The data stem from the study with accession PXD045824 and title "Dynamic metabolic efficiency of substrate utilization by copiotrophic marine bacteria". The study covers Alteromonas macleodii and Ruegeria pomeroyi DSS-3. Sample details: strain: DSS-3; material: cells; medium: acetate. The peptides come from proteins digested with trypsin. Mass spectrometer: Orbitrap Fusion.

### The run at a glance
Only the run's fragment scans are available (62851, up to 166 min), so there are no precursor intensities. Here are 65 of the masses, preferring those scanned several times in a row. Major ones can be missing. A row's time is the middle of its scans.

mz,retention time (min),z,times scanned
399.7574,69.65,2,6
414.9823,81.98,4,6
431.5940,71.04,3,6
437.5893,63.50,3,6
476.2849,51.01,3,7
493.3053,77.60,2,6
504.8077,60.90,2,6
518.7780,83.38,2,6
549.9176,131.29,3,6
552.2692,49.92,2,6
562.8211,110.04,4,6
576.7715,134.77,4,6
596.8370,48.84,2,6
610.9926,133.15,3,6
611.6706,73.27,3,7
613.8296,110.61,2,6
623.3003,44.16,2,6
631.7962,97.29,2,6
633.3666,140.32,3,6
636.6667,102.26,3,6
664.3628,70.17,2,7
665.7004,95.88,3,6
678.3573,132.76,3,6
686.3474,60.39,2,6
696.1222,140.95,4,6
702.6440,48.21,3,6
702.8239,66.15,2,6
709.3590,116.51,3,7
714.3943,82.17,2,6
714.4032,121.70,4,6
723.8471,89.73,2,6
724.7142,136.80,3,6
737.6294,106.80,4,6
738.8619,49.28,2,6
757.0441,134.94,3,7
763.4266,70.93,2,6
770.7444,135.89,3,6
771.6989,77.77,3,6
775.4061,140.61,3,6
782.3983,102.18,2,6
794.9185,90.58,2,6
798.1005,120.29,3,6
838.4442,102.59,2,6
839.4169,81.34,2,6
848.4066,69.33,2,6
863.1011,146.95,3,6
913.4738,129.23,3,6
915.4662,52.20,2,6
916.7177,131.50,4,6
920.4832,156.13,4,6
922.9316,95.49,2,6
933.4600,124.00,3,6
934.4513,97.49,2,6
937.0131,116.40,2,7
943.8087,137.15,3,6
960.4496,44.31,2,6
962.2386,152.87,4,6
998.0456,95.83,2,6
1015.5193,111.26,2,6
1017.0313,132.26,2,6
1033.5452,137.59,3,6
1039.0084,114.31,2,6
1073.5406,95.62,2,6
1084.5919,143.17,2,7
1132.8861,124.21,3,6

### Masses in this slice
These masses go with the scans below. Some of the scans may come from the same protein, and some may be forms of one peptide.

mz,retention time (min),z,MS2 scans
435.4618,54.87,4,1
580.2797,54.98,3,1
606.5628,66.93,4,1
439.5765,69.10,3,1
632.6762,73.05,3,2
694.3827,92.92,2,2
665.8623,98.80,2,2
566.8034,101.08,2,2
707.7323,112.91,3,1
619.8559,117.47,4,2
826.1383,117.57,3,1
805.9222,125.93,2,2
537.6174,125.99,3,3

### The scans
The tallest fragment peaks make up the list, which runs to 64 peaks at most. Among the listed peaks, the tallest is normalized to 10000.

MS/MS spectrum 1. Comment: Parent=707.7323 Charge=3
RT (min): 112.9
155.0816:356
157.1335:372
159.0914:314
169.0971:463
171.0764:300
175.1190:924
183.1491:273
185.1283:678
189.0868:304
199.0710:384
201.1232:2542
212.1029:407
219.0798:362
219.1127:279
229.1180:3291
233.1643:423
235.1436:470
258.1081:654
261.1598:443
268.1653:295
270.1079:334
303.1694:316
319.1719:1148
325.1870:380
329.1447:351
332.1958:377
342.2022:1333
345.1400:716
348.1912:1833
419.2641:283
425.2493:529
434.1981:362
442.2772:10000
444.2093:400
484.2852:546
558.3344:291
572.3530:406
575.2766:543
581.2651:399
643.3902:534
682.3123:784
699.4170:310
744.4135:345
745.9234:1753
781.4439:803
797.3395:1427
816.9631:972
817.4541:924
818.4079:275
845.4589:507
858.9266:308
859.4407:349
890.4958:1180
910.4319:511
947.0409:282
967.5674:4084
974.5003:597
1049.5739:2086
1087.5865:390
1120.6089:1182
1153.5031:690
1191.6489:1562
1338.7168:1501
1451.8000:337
Ranking:
  DLLFAAPAGARPTLGLDPGIR - fairly high
Source protein: Small ribosomal subunit protein bS1 (SPOA0306, Q5LKS3)
Interpreted peaks:
mz,ion
442.2772,y(4)
229.1180,b(2)
201.1232,a(2)
745.9234,y(15)^2
342.2022,b(3)
890.4958,y(18)^2
816.9631,y(17)^2
175.1190,y(1)
781.4439,y(16)^2
425.2493,y(4)-NH3
169.0971,int. AP
261.1598,int. LF
233.1643,int. LF-CO
332.1958,int. LFA
155.0816,int. PG
1451.8000,b(15)
270.1079,int. DPG
268.1653,int. PGI
947.0409,y(19)^2
219.1127,int. FA
Apparently also in the isolation window: DAAALETWIAQAR (2+, m/z 708.37): b(3) 258.1081, b(4) 329.1447, y(5) 558.3344, y(6) 744.4135, y(7) 845.4589, y(8) 974.5003, y(9) 1087.5865

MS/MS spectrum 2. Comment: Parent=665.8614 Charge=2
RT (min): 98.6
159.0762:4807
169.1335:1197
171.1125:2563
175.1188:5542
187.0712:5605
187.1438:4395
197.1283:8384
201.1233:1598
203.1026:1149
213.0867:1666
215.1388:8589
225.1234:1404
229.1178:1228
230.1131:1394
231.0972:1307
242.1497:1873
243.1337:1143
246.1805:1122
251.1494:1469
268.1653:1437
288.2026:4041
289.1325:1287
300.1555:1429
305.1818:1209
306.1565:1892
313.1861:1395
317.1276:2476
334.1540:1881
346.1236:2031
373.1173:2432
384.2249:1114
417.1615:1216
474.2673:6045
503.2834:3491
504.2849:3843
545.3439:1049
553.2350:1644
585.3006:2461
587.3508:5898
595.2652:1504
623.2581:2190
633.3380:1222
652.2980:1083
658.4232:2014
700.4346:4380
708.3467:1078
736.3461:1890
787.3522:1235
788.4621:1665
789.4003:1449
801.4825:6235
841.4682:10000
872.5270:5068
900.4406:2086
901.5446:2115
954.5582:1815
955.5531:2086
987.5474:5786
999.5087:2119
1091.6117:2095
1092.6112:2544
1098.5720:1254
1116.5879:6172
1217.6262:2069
Ranking:
  LTEDATLLGELR - high
Source protein: Small ribosomal subunit protein bS1 (SPOA0306, Q5LKS3)
Interpreted peaks:
mz,ion
215.1388,b(2)
197.1283,b(2)-H2O
801.4825,y(7)
1116.5879,y(10)
474.2673,y(4)
587.3508,y(5)
987.5474,y(9)
187.0712,int. DA
175.1188,y(1)
872.5270,y(8)
159.0762,int. DA-CO
187.1438,a(2)
700.4346,y(6)
288.2026,y(2)
171.1125,int. LG
1217.6262,y(11)
346.1236,int. TED
213.0867,int. TE-H2O
300.1555,int. LGE
225.1234,int. EL-H2O
231.0972,int. TE
1098.5720,y(10)-H2O
417.1615,int. TEDA
203.1026,int. TE-CO
243.1337,int. EL
Apparently also in the isolation window: WFVLSDSPPER (2+, m/z 666.83): b(2) 334.1540, y(5) 585.3006, b(5) 633.3380, y(7) 787.3522, y(8) 900.4406, y(9) 999.5087

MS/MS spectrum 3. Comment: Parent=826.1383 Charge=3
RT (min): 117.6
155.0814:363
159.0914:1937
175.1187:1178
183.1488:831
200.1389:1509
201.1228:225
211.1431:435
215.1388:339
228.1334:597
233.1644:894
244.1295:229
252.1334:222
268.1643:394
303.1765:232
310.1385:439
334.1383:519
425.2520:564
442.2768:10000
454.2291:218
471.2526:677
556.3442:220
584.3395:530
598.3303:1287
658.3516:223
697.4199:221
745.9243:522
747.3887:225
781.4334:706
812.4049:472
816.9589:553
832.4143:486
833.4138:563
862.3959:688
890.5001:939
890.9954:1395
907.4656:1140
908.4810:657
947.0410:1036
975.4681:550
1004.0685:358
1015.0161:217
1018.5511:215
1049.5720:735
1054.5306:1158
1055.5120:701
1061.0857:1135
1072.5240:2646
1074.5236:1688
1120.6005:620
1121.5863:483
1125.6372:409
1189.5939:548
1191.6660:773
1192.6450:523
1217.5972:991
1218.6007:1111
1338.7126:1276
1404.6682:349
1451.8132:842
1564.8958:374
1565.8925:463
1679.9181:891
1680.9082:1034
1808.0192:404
Against scan 1, the neutral mass is about 355.22 Da heavier. The peaks in common include scan 1's y(1), y(4), y(15)^2, y(16)^2, y(17)^2, y(18)^2 and y(19)^2. Shifted by that mass: that scan's b(2) to 584.3395 (b(5) here), b(3) to 697.4199 (b(6) here).
Ranking:
  NLKDLLFAAPAGARPTLGLDPGIR - fairly high
Source protein: Small ribosomal subunit protein bS1 (SPOA0306, Q5LKS3)
Interpreted peaks:
mz,ion
442.2768,y(4)
200.1389,a(2)
890.9954,y(18)^2+i
175.1187,y(1)
1061.0857,y(21)^2
947.0410,y(19)^2
890.5001,y(18)^2
781.4334,y(16)^2
471.2526,b(4)
228.1334,b(2)
425.2520,y(4)-NH3
816.9589,y(17)^2
584.3395,b(5)
745.9243,y(15)^2
268.1643,int. PGI
697.4199,b(6)
556.3442,a(5)
454.2291,b(4)-NH3

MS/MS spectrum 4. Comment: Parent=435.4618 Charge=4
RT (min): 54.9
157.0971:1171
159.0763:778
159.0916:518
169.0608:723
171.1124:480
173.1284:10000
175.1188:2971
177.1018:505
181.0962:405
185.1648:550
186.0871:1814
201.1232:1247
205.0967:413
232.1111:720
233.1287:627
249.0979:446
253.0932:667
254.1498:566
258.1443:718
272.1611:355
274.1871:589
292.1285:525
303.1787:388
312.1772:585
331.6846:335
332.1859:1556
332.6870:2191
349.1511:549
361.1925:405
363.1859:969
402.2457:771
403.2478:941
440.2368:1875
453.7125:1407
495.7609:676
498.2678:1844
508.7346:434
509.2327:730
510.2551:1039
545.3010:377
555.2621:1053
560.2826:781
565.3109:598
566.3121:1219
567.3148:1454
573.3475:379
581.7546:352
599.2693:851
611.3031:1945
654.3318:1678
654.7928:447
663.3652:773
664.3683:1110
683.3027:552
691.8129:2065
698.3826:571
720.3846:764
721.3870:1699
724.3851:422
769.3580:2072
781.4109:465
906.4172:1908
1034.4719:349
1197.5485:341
Ranking:
  SIGVGQYQHDVDQHR - high
Source protein: Small ribosomal subunit protein bS1 (SPOA0306, Q5LKS3)
Interpreted peaks:
mz,ion
173.1284,a(2)
175.1188,y(1)
769.3580,y(6)
691.8129,y(11)^2
906.4172,y(7)
440.2368,y(3)
186.0871,int. GQ
654.3318,y(5)
453.7125,y(7)^2
201.1232,b(2)
157.0971,int. GV
555.2621,y(4)
599.2693,y(9)^2
509.2327,y(8)-NH3^2
258.1443,b(3)
253.0932,int. HD
312.1772,y(2)
683.3027,y(11)-NH3^2
349.1511,int. GQY
292.1285,int. QY
171.1124,int. IG
654.7928,y(10)-NH3^2
508.7346,y(8)-H2O^2
1034.4719,y(8)
1197.5485,y(9)

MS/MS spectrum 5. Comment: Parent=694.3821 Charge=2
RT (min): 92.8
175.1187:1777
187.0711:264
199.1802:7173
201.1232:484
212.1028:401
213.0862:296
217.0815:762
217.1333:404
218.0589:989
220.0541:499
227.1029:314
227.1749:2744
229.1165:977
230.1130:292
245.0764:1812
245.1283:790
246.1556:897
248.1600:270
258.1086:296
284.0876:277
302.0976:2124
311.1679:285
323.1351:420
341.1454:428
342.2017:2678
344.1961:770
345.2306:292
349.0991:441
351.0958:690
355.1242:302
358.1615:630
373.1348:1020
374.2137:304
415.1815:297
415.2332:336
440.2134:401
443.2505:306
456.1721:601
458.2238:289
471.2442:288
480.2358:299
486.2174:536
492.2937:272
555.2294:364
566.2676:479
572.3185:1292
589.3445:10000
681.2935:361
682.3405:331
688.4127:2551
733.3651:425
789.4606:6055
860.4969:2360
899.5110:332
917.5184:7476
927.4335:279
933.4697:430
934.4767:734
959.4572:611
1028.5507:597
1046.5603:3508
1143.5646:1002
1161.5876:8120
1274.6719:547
Ranking:
  LLDEGATVPFVAR - high
Source protein: Small ribosomal subunit protein bS1 (SPOA0306, Q5LKS3)
Interpreted peaks:
mz,ion
589.3445,y(5)
1161.5876,y(11)
917.5184,y(9)
199.1802,a(2)
789.4606,y(7)
1046.5603,y(10)
227.1749,b(2)
342.2017,b(3)
688.4127,y(6)
860.4969,y(8)
302.0976,int. DEG
245.0764,int. DE
175.1187,y(1)
572.3185,y(5)-NH3
373.1348,int. DEGA
229.1165,int. LD
246.1556,y(2)
245.1283,int. PF
344.1961,int. VPF
217.0815,int. DE-CO
358.1615,int. LDE
1028.5507,y(10)-H2O
1274.6719,y(12)
201.1232,int. TV
217.1333,int. PF-CO
212.1028,int. GAT-H2O
415.2332,int. PFVA
899.5110,y(9)-H2O
682.3405,b(7)-H2O
443.2505,a(4)
415.1815,int. LDEG
258.1086,int. EGA
230.1130,int. GAT
471.2442,b(4)
284.0876,int. DEG-H2O
492.2937,y(4)
187.0711,int. EG

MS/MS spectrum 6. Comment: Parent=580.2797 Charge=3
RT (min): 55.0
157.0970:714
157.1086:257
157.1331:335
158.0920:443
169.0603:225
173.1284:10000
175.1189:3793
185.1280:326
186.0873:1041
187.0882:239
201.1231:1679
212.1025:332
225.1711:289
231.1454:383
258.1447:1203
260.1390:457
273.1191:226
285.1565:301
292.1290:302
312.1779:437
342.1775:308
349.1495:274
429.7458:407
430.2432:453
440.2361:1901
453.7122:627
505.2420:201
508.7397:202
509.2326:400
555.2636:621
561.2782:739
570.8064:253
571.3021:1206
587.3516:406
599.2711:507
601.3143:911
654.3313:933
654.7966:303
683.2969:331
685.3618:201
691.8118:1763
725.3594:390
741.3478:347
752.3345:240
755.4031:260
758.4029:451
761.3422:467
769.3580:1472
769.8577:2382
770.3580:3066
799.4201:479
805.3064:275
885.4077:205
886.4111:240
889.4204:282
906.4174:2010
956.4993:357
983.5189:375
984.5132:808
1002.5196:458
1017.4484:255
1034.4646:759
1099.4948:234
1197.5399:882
Same neutral mass as scan 4, in a different charge state and at about the same time. Recurring here: that scan's y(4), y(5), y(6), y(7), y(7)^2, y(9), y(9)^2 and y(11)^2.
Ranking:
  SIGVGQYQHDVDQHR - high
Source protein: Small ribosomal subunit protein bS1 (SPOA0306, Q5LKS3)
Interpreted peaks:
mz,ion
173.1284,a(2)
175.1189,y(1)
770.3580,y(13)^2+i
769.8577,y(13)^2
906.4174,y(7)
440.2361,y(3)
691.8118,y(11)^2
201.1231,b(2)
769.3580,y(6)
258.1447,b(3)
186.0873,int. GQ
654.3313,y(5)
1197.5399,y(9)
157.0970,int. GV
453.7122,y(7)^2
555.2636,y(4)
599.2711,y(9)^2
761.3422,y(13)-NH3^2
158.0920,y(1)-NH3
312.1779,y(2)
509.2326,y(8)-NH3^2
741.3478,y(12)^2
683.2969,y(11)-NH3^2
342.1775,int. GVGQ
292.1290,int. QY
285.1565,int. VGQ
349.1495,int. GQY
157.1086,y(1)-H2O
1017.4484,y(8)-NH3
752.3345,y(6)-NH3
508.7397,y(8)-H2O^2

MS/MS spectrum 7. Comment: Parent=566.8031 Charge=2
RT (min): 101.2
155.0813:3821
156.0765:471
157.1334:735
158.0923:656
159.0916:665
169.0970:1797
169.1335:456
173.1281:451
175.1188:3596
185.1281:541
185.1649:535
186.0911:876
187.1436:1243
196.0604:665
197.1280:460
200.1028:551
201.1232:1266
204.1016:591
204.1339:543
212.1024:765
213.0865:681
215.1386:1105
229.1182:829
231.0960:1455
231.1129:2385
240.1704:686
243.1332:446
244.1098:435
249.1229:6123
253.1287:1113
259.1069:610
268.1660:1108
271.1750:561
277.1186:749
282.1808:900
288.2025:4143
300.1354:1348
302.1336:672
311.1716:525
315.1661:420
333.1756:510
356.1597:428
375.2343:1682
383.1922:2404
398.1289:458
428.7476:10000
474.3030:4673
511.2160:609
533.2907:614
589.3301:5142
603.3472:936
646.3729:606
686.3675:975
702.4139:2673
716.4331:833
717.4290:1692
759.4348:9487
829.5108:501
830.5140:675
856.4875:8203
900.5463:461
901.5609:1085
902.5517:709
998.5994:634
Ranking:
  EFPGLDVSLR - high
Source protein: Small ribosomal subunit protein bS1 (SPOA0306, Q5LKS3)
Interpreted peaks:
mz,ion
428.7476,y(8)^2
759.4348,y(7)
856.4875,y(8)
249.1229,a(2)
589.3301,y(5)
474.3030,y(4)
288.2025,y(2)
155.0813,int. PG
175.1188,y(1)
702.4139,y(6)
383.1922,int. PGLD
375.2343,y(3)
201.1232,int. SL
268.1660,int. PGL
229.1182,int. LD
277.1186,b(2)
302.1336,int. DVS
158.0923,y(1)-NH3
259.1069,b(2)-H2O
271.1750,y(2)-NH3
173.1281,int. SL-CO
356.1597,b(3)-H2O

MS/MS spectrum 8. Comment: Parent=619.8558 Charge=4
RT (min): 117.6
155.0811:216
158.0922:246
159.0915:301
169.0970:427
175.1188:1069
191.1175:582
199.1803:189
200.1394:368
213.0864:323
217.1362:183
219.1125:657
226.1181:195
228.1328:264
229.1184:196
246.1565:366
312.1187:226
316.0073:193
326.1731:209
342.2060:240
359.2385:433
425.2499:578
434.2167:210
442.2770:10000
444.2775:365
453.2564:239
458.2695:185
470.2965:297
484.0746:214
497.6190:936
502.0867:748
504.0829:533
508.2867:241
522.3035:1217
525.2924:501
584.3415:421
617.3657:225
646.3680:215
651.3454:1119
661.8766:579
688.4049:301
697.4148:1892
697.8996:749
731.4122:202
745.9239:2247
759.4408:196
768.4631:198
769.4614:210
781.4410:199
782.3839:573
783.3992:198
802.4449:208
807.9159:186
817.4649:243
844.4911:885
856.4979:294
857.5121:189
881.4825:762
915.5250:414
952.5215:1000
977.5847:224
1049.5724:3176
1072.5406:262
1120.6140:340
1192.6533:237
Same neutral mass as scan 3, in a different charge state and at about the same time. The peaks in common include scan 3's b(2), b(5), b(6), y(1), y(4), y(15)^2 and y(16)^2.
Ranking:
  NLKDLLFAAPAGARPTLGLDPGIR - fairly high
Source protein: Small ribosomal subunit protein bS1 (SPOA0306, Q5LKS3)
Interpreted peaks:
mz,ion
442.2770,y(4)
745.9239,y(15)^2
697.4148,b(6)
175.1188,y(1)
497.6190,y(15)^3
844.4911,b(7)
881.4825,y(18)-H2O^2
219.1125,int. FA
191.1175,int. FA-CO
661.8766,y(13)^2
425.2499,y(4)-NH3
169.0970,int. AP
584.3415,b(5)
915.5250,b(8)
200.1394,a(2)
213.0864,int. DP
470.2965,int. LKDL
228.1328,b(2)
158.0922,y(1)-NH3
453.2564,int. PAGAR
155.0811,int. PG
326.1731,int. LDP
781.4410,y(16)^2
759.4408,b(15)-H2O^2
229.1184,int. DL
226.1181,int. PAG
458.2695,b(8)^2

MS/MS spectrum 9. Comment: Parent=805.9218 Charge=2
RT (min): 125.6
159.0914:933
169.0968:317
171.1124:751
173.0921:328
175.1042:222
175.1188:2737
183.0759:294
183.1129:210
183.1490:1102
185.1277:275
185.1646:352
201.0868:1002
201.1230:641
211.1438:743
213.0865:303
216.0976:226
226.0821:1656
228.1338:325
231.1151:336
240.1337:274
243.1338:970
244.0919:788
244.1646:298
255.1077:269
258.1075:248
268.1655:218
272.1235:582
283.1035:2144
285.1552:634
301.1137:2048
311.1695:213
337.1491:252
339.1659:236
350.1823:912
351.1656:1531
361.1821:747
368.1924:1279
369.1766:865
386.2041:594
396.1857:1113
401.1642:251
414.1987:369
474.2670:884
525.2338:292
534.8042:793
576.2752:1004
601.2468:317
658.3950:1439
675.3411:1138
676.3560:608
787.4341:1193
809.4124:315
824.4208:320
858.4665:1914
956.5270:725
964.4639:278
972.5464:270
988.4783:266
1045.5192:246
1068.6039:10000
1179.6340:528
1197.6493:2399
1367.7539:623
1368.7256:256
Ranking:
  ENGLEPLAEAILADR - high
Source protein: Small ribosomal subunit protein bS1 (SPOA0306, Q5LKS3)
Interpreted peaks:
mz,ion
1068.6039,y(10)
175.1188,y(1)
1197.6493,y(11)
283.1035,b(3)-H2O
301.1137,b(3)
858.4665,y(8)
226.0821,b(2)-H2O
658.3950,y(6)
787.4341,y(7)
396.1857,b(4)-H2O
183.1490,int. PL-CO
201.0868,int. AE
243.1338,int. LE
474.2670,y(4)
534.8042,y(10)^2
244.0919,b(2)
171.1124,int. GL
361.1821,y(3)
211.1438,int. PL
285.1552,int. NGL
1367.7539,y(13)
386.2041,a(4)
272.1235,int. AEA
1179.6340,y(11)-H2O
414.1987,b(4)
173.0921,int. AE-CO
824.4208,b(8)
183.0759,int. AE-H2O
525.2338,b(5)-H2O
185.1277,int. LA
216.0976,a(2)

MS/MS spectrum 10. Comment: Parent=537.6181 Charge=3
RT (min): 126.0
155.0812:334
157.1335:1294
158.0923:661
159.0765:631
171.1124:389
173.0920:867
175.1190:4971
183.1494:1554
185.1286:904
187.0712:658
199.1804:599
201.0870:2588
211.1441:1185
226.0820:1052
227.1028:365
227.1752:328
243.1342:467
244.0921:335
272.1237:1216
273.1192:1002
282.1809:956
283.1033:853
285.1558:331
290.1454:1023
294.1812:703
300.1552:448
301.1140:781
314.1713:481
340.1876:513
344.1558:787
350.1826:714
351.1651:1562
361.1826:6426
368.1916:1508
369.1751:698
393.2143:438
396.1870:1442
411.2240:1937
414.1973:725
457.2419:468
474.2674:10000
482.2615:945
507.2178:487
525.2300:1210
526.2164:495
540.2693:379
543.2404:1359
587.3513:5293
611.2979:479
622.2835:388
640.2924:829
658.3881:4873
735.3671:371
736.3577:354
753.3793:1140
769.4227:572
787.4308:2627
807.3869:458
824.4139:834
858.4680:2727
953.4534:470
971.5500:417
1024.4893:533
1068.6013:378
The same neutral mass as scan 9, at another charge and at about the same time. Shared peaks include scan 9's b(8), y(1), y(3), y(4), y(6), y(7), y(8) and y(10).
Ranking:
  ENGLEPLAEAILADR - high
Source protein: Small ribosomal subunit protein bS1 (SPOA0306, Q5LKS3)
Interpreted peaks:
mz,ion
474.2674,y(4)
361.1826,y(3)
587.3513,y(5)
175.1190,y(1)
658.3881,y(6)
858.4680,y(8)
787.4308,y(7)
201.0870,int. AE
411.2240,int. EPLA
183.1494,int. PL-CO
396.1870,b(4)-H2O
543.2404,b(5)
157.1335,int. LA-CO
272.1237,int. AEA
525.2300,b(5)-H2O
211.1441,int. PL
753.3793,b(7)
226.0820,b(2)-H2O
290.1454,y(2)
273.1192,a(3)
282.1809,int. PLA
482.2615,int. PLAEA
185.1286,int. LA
173.0920,int. AE-CO
283.1033,b(3)-H2O
824.4139,b(8)
640.2924,b(6)
344.1558,y(3)-NH3
301.1140,b(3)
414.1973,b(4)
294.1812,y(5)^2
158.0923,y(1)-NH3
187.0712,int. AD
159.0765,int. AD-CO
199.1804,int. IL-CO
769.4227,y(7)-H2O
1024.4893,b(10)
340.1876,int. LEP
526.2164,b(5)-NH3
314.1713,int. LAE
953.4534,b(9)
457.2419,y(4)-NH3
243.1342,int. LE
807.3869,b(8)-NH3
300.1552,int. GLE
971.5500,y(9)
171.1124,int. GL
622.2835,b(6)-H2O
1068.6013,y(10)
735.3671,b(7)-H2O
227.1028,int. EP
736.3577,b(7)-NH3
244.0921,b(2)
285.1558,int. NGL
227.1752,int. IL

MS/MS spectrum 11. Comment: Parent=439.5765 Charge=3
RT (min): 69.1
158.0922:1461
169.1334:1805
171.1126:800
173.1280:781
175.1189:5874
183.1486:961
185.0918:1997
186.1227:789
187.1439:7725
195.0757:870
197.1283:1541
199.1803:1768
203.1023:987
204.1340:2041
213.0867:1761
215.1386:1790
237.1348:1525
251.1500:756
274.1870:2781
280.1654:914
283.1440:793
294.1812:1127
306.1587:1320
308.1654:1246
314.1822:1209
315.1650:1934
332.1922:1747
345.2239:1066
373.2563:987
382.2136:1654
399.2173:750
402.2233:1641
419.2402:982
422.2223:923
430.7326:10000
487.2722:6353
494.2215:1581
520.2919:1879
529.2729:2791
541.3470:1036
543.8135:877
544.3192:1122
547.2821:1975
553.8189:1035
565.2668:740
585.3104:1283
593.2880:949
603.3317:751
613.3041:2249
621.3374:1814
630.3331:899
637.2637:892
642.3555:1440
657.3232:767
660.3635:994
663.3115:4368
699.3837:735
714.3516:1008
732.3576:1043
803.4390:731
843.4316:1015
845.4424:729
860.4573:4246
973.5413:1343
Ranking:
  ETILGSIRDQGK - high
Source protein: Small ribosomal subunit protein bS1 (SPOA0306, Q5LKS3)
Interpreted peaks:
mz,ion
430.7326,y(8)^2
487.2722,y(9)^2
860.4573,y(8)
204.1340,y(2)
315.1650,y(3)-NH3
213.0867,b(2)-H2O
332.1922,y(3)
402.2233,y(7)^2
973.5413,y(9)
585.3104,y(5)-H2O
314.1822,y(3)-H2O
544.3192,y(10)^2+i
843.4316,y(8)-NH3
203.1023,a(2)
422.2223,y(8)-NH3^2
543.8135,y(10)^2
186.1227,y(2)-H2O
699.3837,y(6)-NH3
803.4390,y(7)

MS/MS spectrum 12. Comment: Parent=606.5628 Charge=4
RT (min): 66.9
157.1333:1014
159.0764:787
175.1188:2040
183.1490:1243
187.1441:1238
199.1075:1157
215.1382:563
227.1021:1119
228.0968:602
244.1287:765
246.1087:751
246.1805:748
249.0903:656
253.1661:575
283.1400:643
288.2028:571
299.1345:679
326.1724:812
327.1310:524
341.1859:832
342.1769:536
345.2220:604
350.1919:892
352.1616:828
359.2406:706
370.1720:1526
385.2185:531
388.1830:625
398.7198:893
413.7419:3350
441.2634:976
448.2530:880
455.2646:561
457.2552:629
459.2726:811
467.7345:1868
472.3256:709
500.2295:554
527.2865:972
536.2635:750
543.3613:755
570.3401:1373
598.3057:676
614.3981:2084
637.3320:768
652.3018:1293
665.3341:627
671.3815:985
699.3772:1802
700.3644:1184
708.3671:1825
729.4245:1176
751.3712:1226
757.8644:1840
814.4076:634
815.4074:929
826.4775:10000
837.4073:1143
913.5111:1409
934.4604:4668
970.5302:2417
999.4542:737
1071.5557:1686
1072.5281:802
Ranking:
  IRDGKEPLDASAVHPEAYEVAR - high
Source protein: Small ribosomal subunit protein bS1 (SPOA0306, Q5LKS3)
Interpreted peaks:
mz,ion
934.4604,y(8)
175.1188,y(1)
467.7345,y(8)^2
757.8644,y(14)^2
708.3671,y(6)
699.3772,b(6)
570.3401,b(5)
837.4073,y(7)
671.3815,a(6)
398.7198,b(7)^2
350.1919,b(6)^2
341.1859,b(6)-H2O^2
326.1724,int. PLD
637.3320,y(5)
536.2635,y(9)^2
814.4076,y(15)^2
345.2220,y(3)
253.1661,b(2)-NH3
455.2646,b(8)^2
385.2185,b(3)

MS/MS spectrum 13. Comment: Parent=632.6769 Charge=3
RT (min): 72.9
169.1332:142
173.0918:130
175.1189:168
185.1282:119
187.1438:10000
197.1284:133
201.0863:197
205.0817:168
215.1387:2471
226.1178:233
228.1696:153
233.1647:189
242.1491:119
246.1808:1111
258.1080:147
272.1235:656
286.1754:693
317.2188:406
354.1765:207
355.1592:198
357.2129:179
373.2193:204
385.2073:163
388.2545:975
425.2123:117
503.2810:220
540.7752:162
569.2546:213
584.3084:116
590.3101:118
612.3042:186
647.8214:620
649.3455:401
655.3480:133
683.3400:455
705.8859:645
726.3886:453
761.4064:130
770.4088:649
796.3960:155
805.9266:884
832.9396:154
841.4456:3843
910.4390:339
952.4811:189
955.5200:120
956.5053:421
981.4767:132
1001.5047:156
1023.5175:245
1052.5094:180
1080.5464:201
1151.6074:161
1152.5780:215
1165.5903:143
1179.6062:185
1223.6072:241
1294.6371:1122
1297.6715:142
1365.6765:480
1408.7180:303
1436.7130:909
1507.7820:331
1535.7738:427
Ranking:
  TIAAEINARPEQVDAAVK - high
Source protein: Small ribosomal subunit protein bS1 (SPOA0306, Q5LKS3)
Interpreted peaks:
mz,ion
187.1438,a(2)
841.4456,y(16)^2
215.1387,b(2)
246.1808,y(2)
388.2545,y(4)
805.9266,y(15)^2
286.1754,b(3)
272.1235,int. AAE
770.4088,y(14)^2
705.8859,y(13)^2
956.5053,y(9)
317.2188,y(3)
649.3455,y(12)^2
503.2810,y(5)
569.2546,int. PEQVD
355.1592,int. PEQ
201.0863,int. AE
357.2129,b(4)
385.2073,int. IAAE
832.9396,y(16)-NH3^2
228.1696,y(2)-H2O
258.1080,int. EQ
197.1284,b(2)-H2O
173.0918,int. AE-CO
761.4064,y(14)-H2O^2
185.1282,int. IA
242.1491,int. AAV

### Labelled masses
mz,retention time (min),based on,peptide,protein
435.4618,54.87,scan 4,SIGVGQYQHDVDQHR,Small ribosomal subunit protein bS1 (Q5LKS3)
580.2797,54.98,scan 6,SIGVGQYQHDVDQHR,Small ribosomal subunit protein bS1 (Q5LKS3)
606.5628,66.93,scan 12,IRDGKEPLDASAVHPEAYEVAR,Small ribosomal subunit protein bS1 (Q5LKS3)
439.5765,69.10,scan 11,ETILGSIRDQGK,Small ribosomal subunit protein bS1 (Q5LKS3)
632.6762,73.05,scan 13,TIAAEINARPEQVDAAVK,Small ribosomal subunit protein bS1 (Q5LKS3)
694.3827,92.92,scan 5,LLDEGATVPFVAR,Small ribosomal subunit protein bS1 (Q5LKS3)
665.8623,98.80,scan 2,LTEDATLLGELR,Small ribosomal subunit protein bS1 (Q5LKS3)
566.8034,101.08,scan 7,EFPGLDVSLR,Small ribosomal subunit protein bS1 (Q5LKS3)
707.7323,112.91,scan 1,DLLFAAPAGARPTLGLDPGIR,Small ribosomal subunit protein bS1 (Q5LKS3)
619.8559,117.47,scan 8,NLKDLLFAAPAGARPTLGLDPGIR,Small ribosomal subunit protein bS1 (Q5LKS3)
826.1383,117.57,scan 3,NLKDLLFAAPAGARPTLGLDPGIR,Small ribosomal subunit protein bS1 (Q5LKS3)
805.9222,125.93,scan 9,ENGLEPLAEAILADR,Small ribosomal subunit protein bS1 (Q5LKS3)
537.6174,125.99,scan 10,ENGLEPLAEAILADR,Small ribosomal subunit protein bS1 (Q5LKS3)

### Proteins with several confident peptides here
- Scans 1, 2, 3, 4, 5, 6, 7, 8, 9, 10, 11, 12 and 13: 10 peptides of Small ribosomal subunit protein bS1 (SPOA0306, Q5LKS3). These scans cover residues 7-37, 69-80, 118-132, 166-177, 304-327, 426-435, 458-472 and 550-571 of its 765 residues.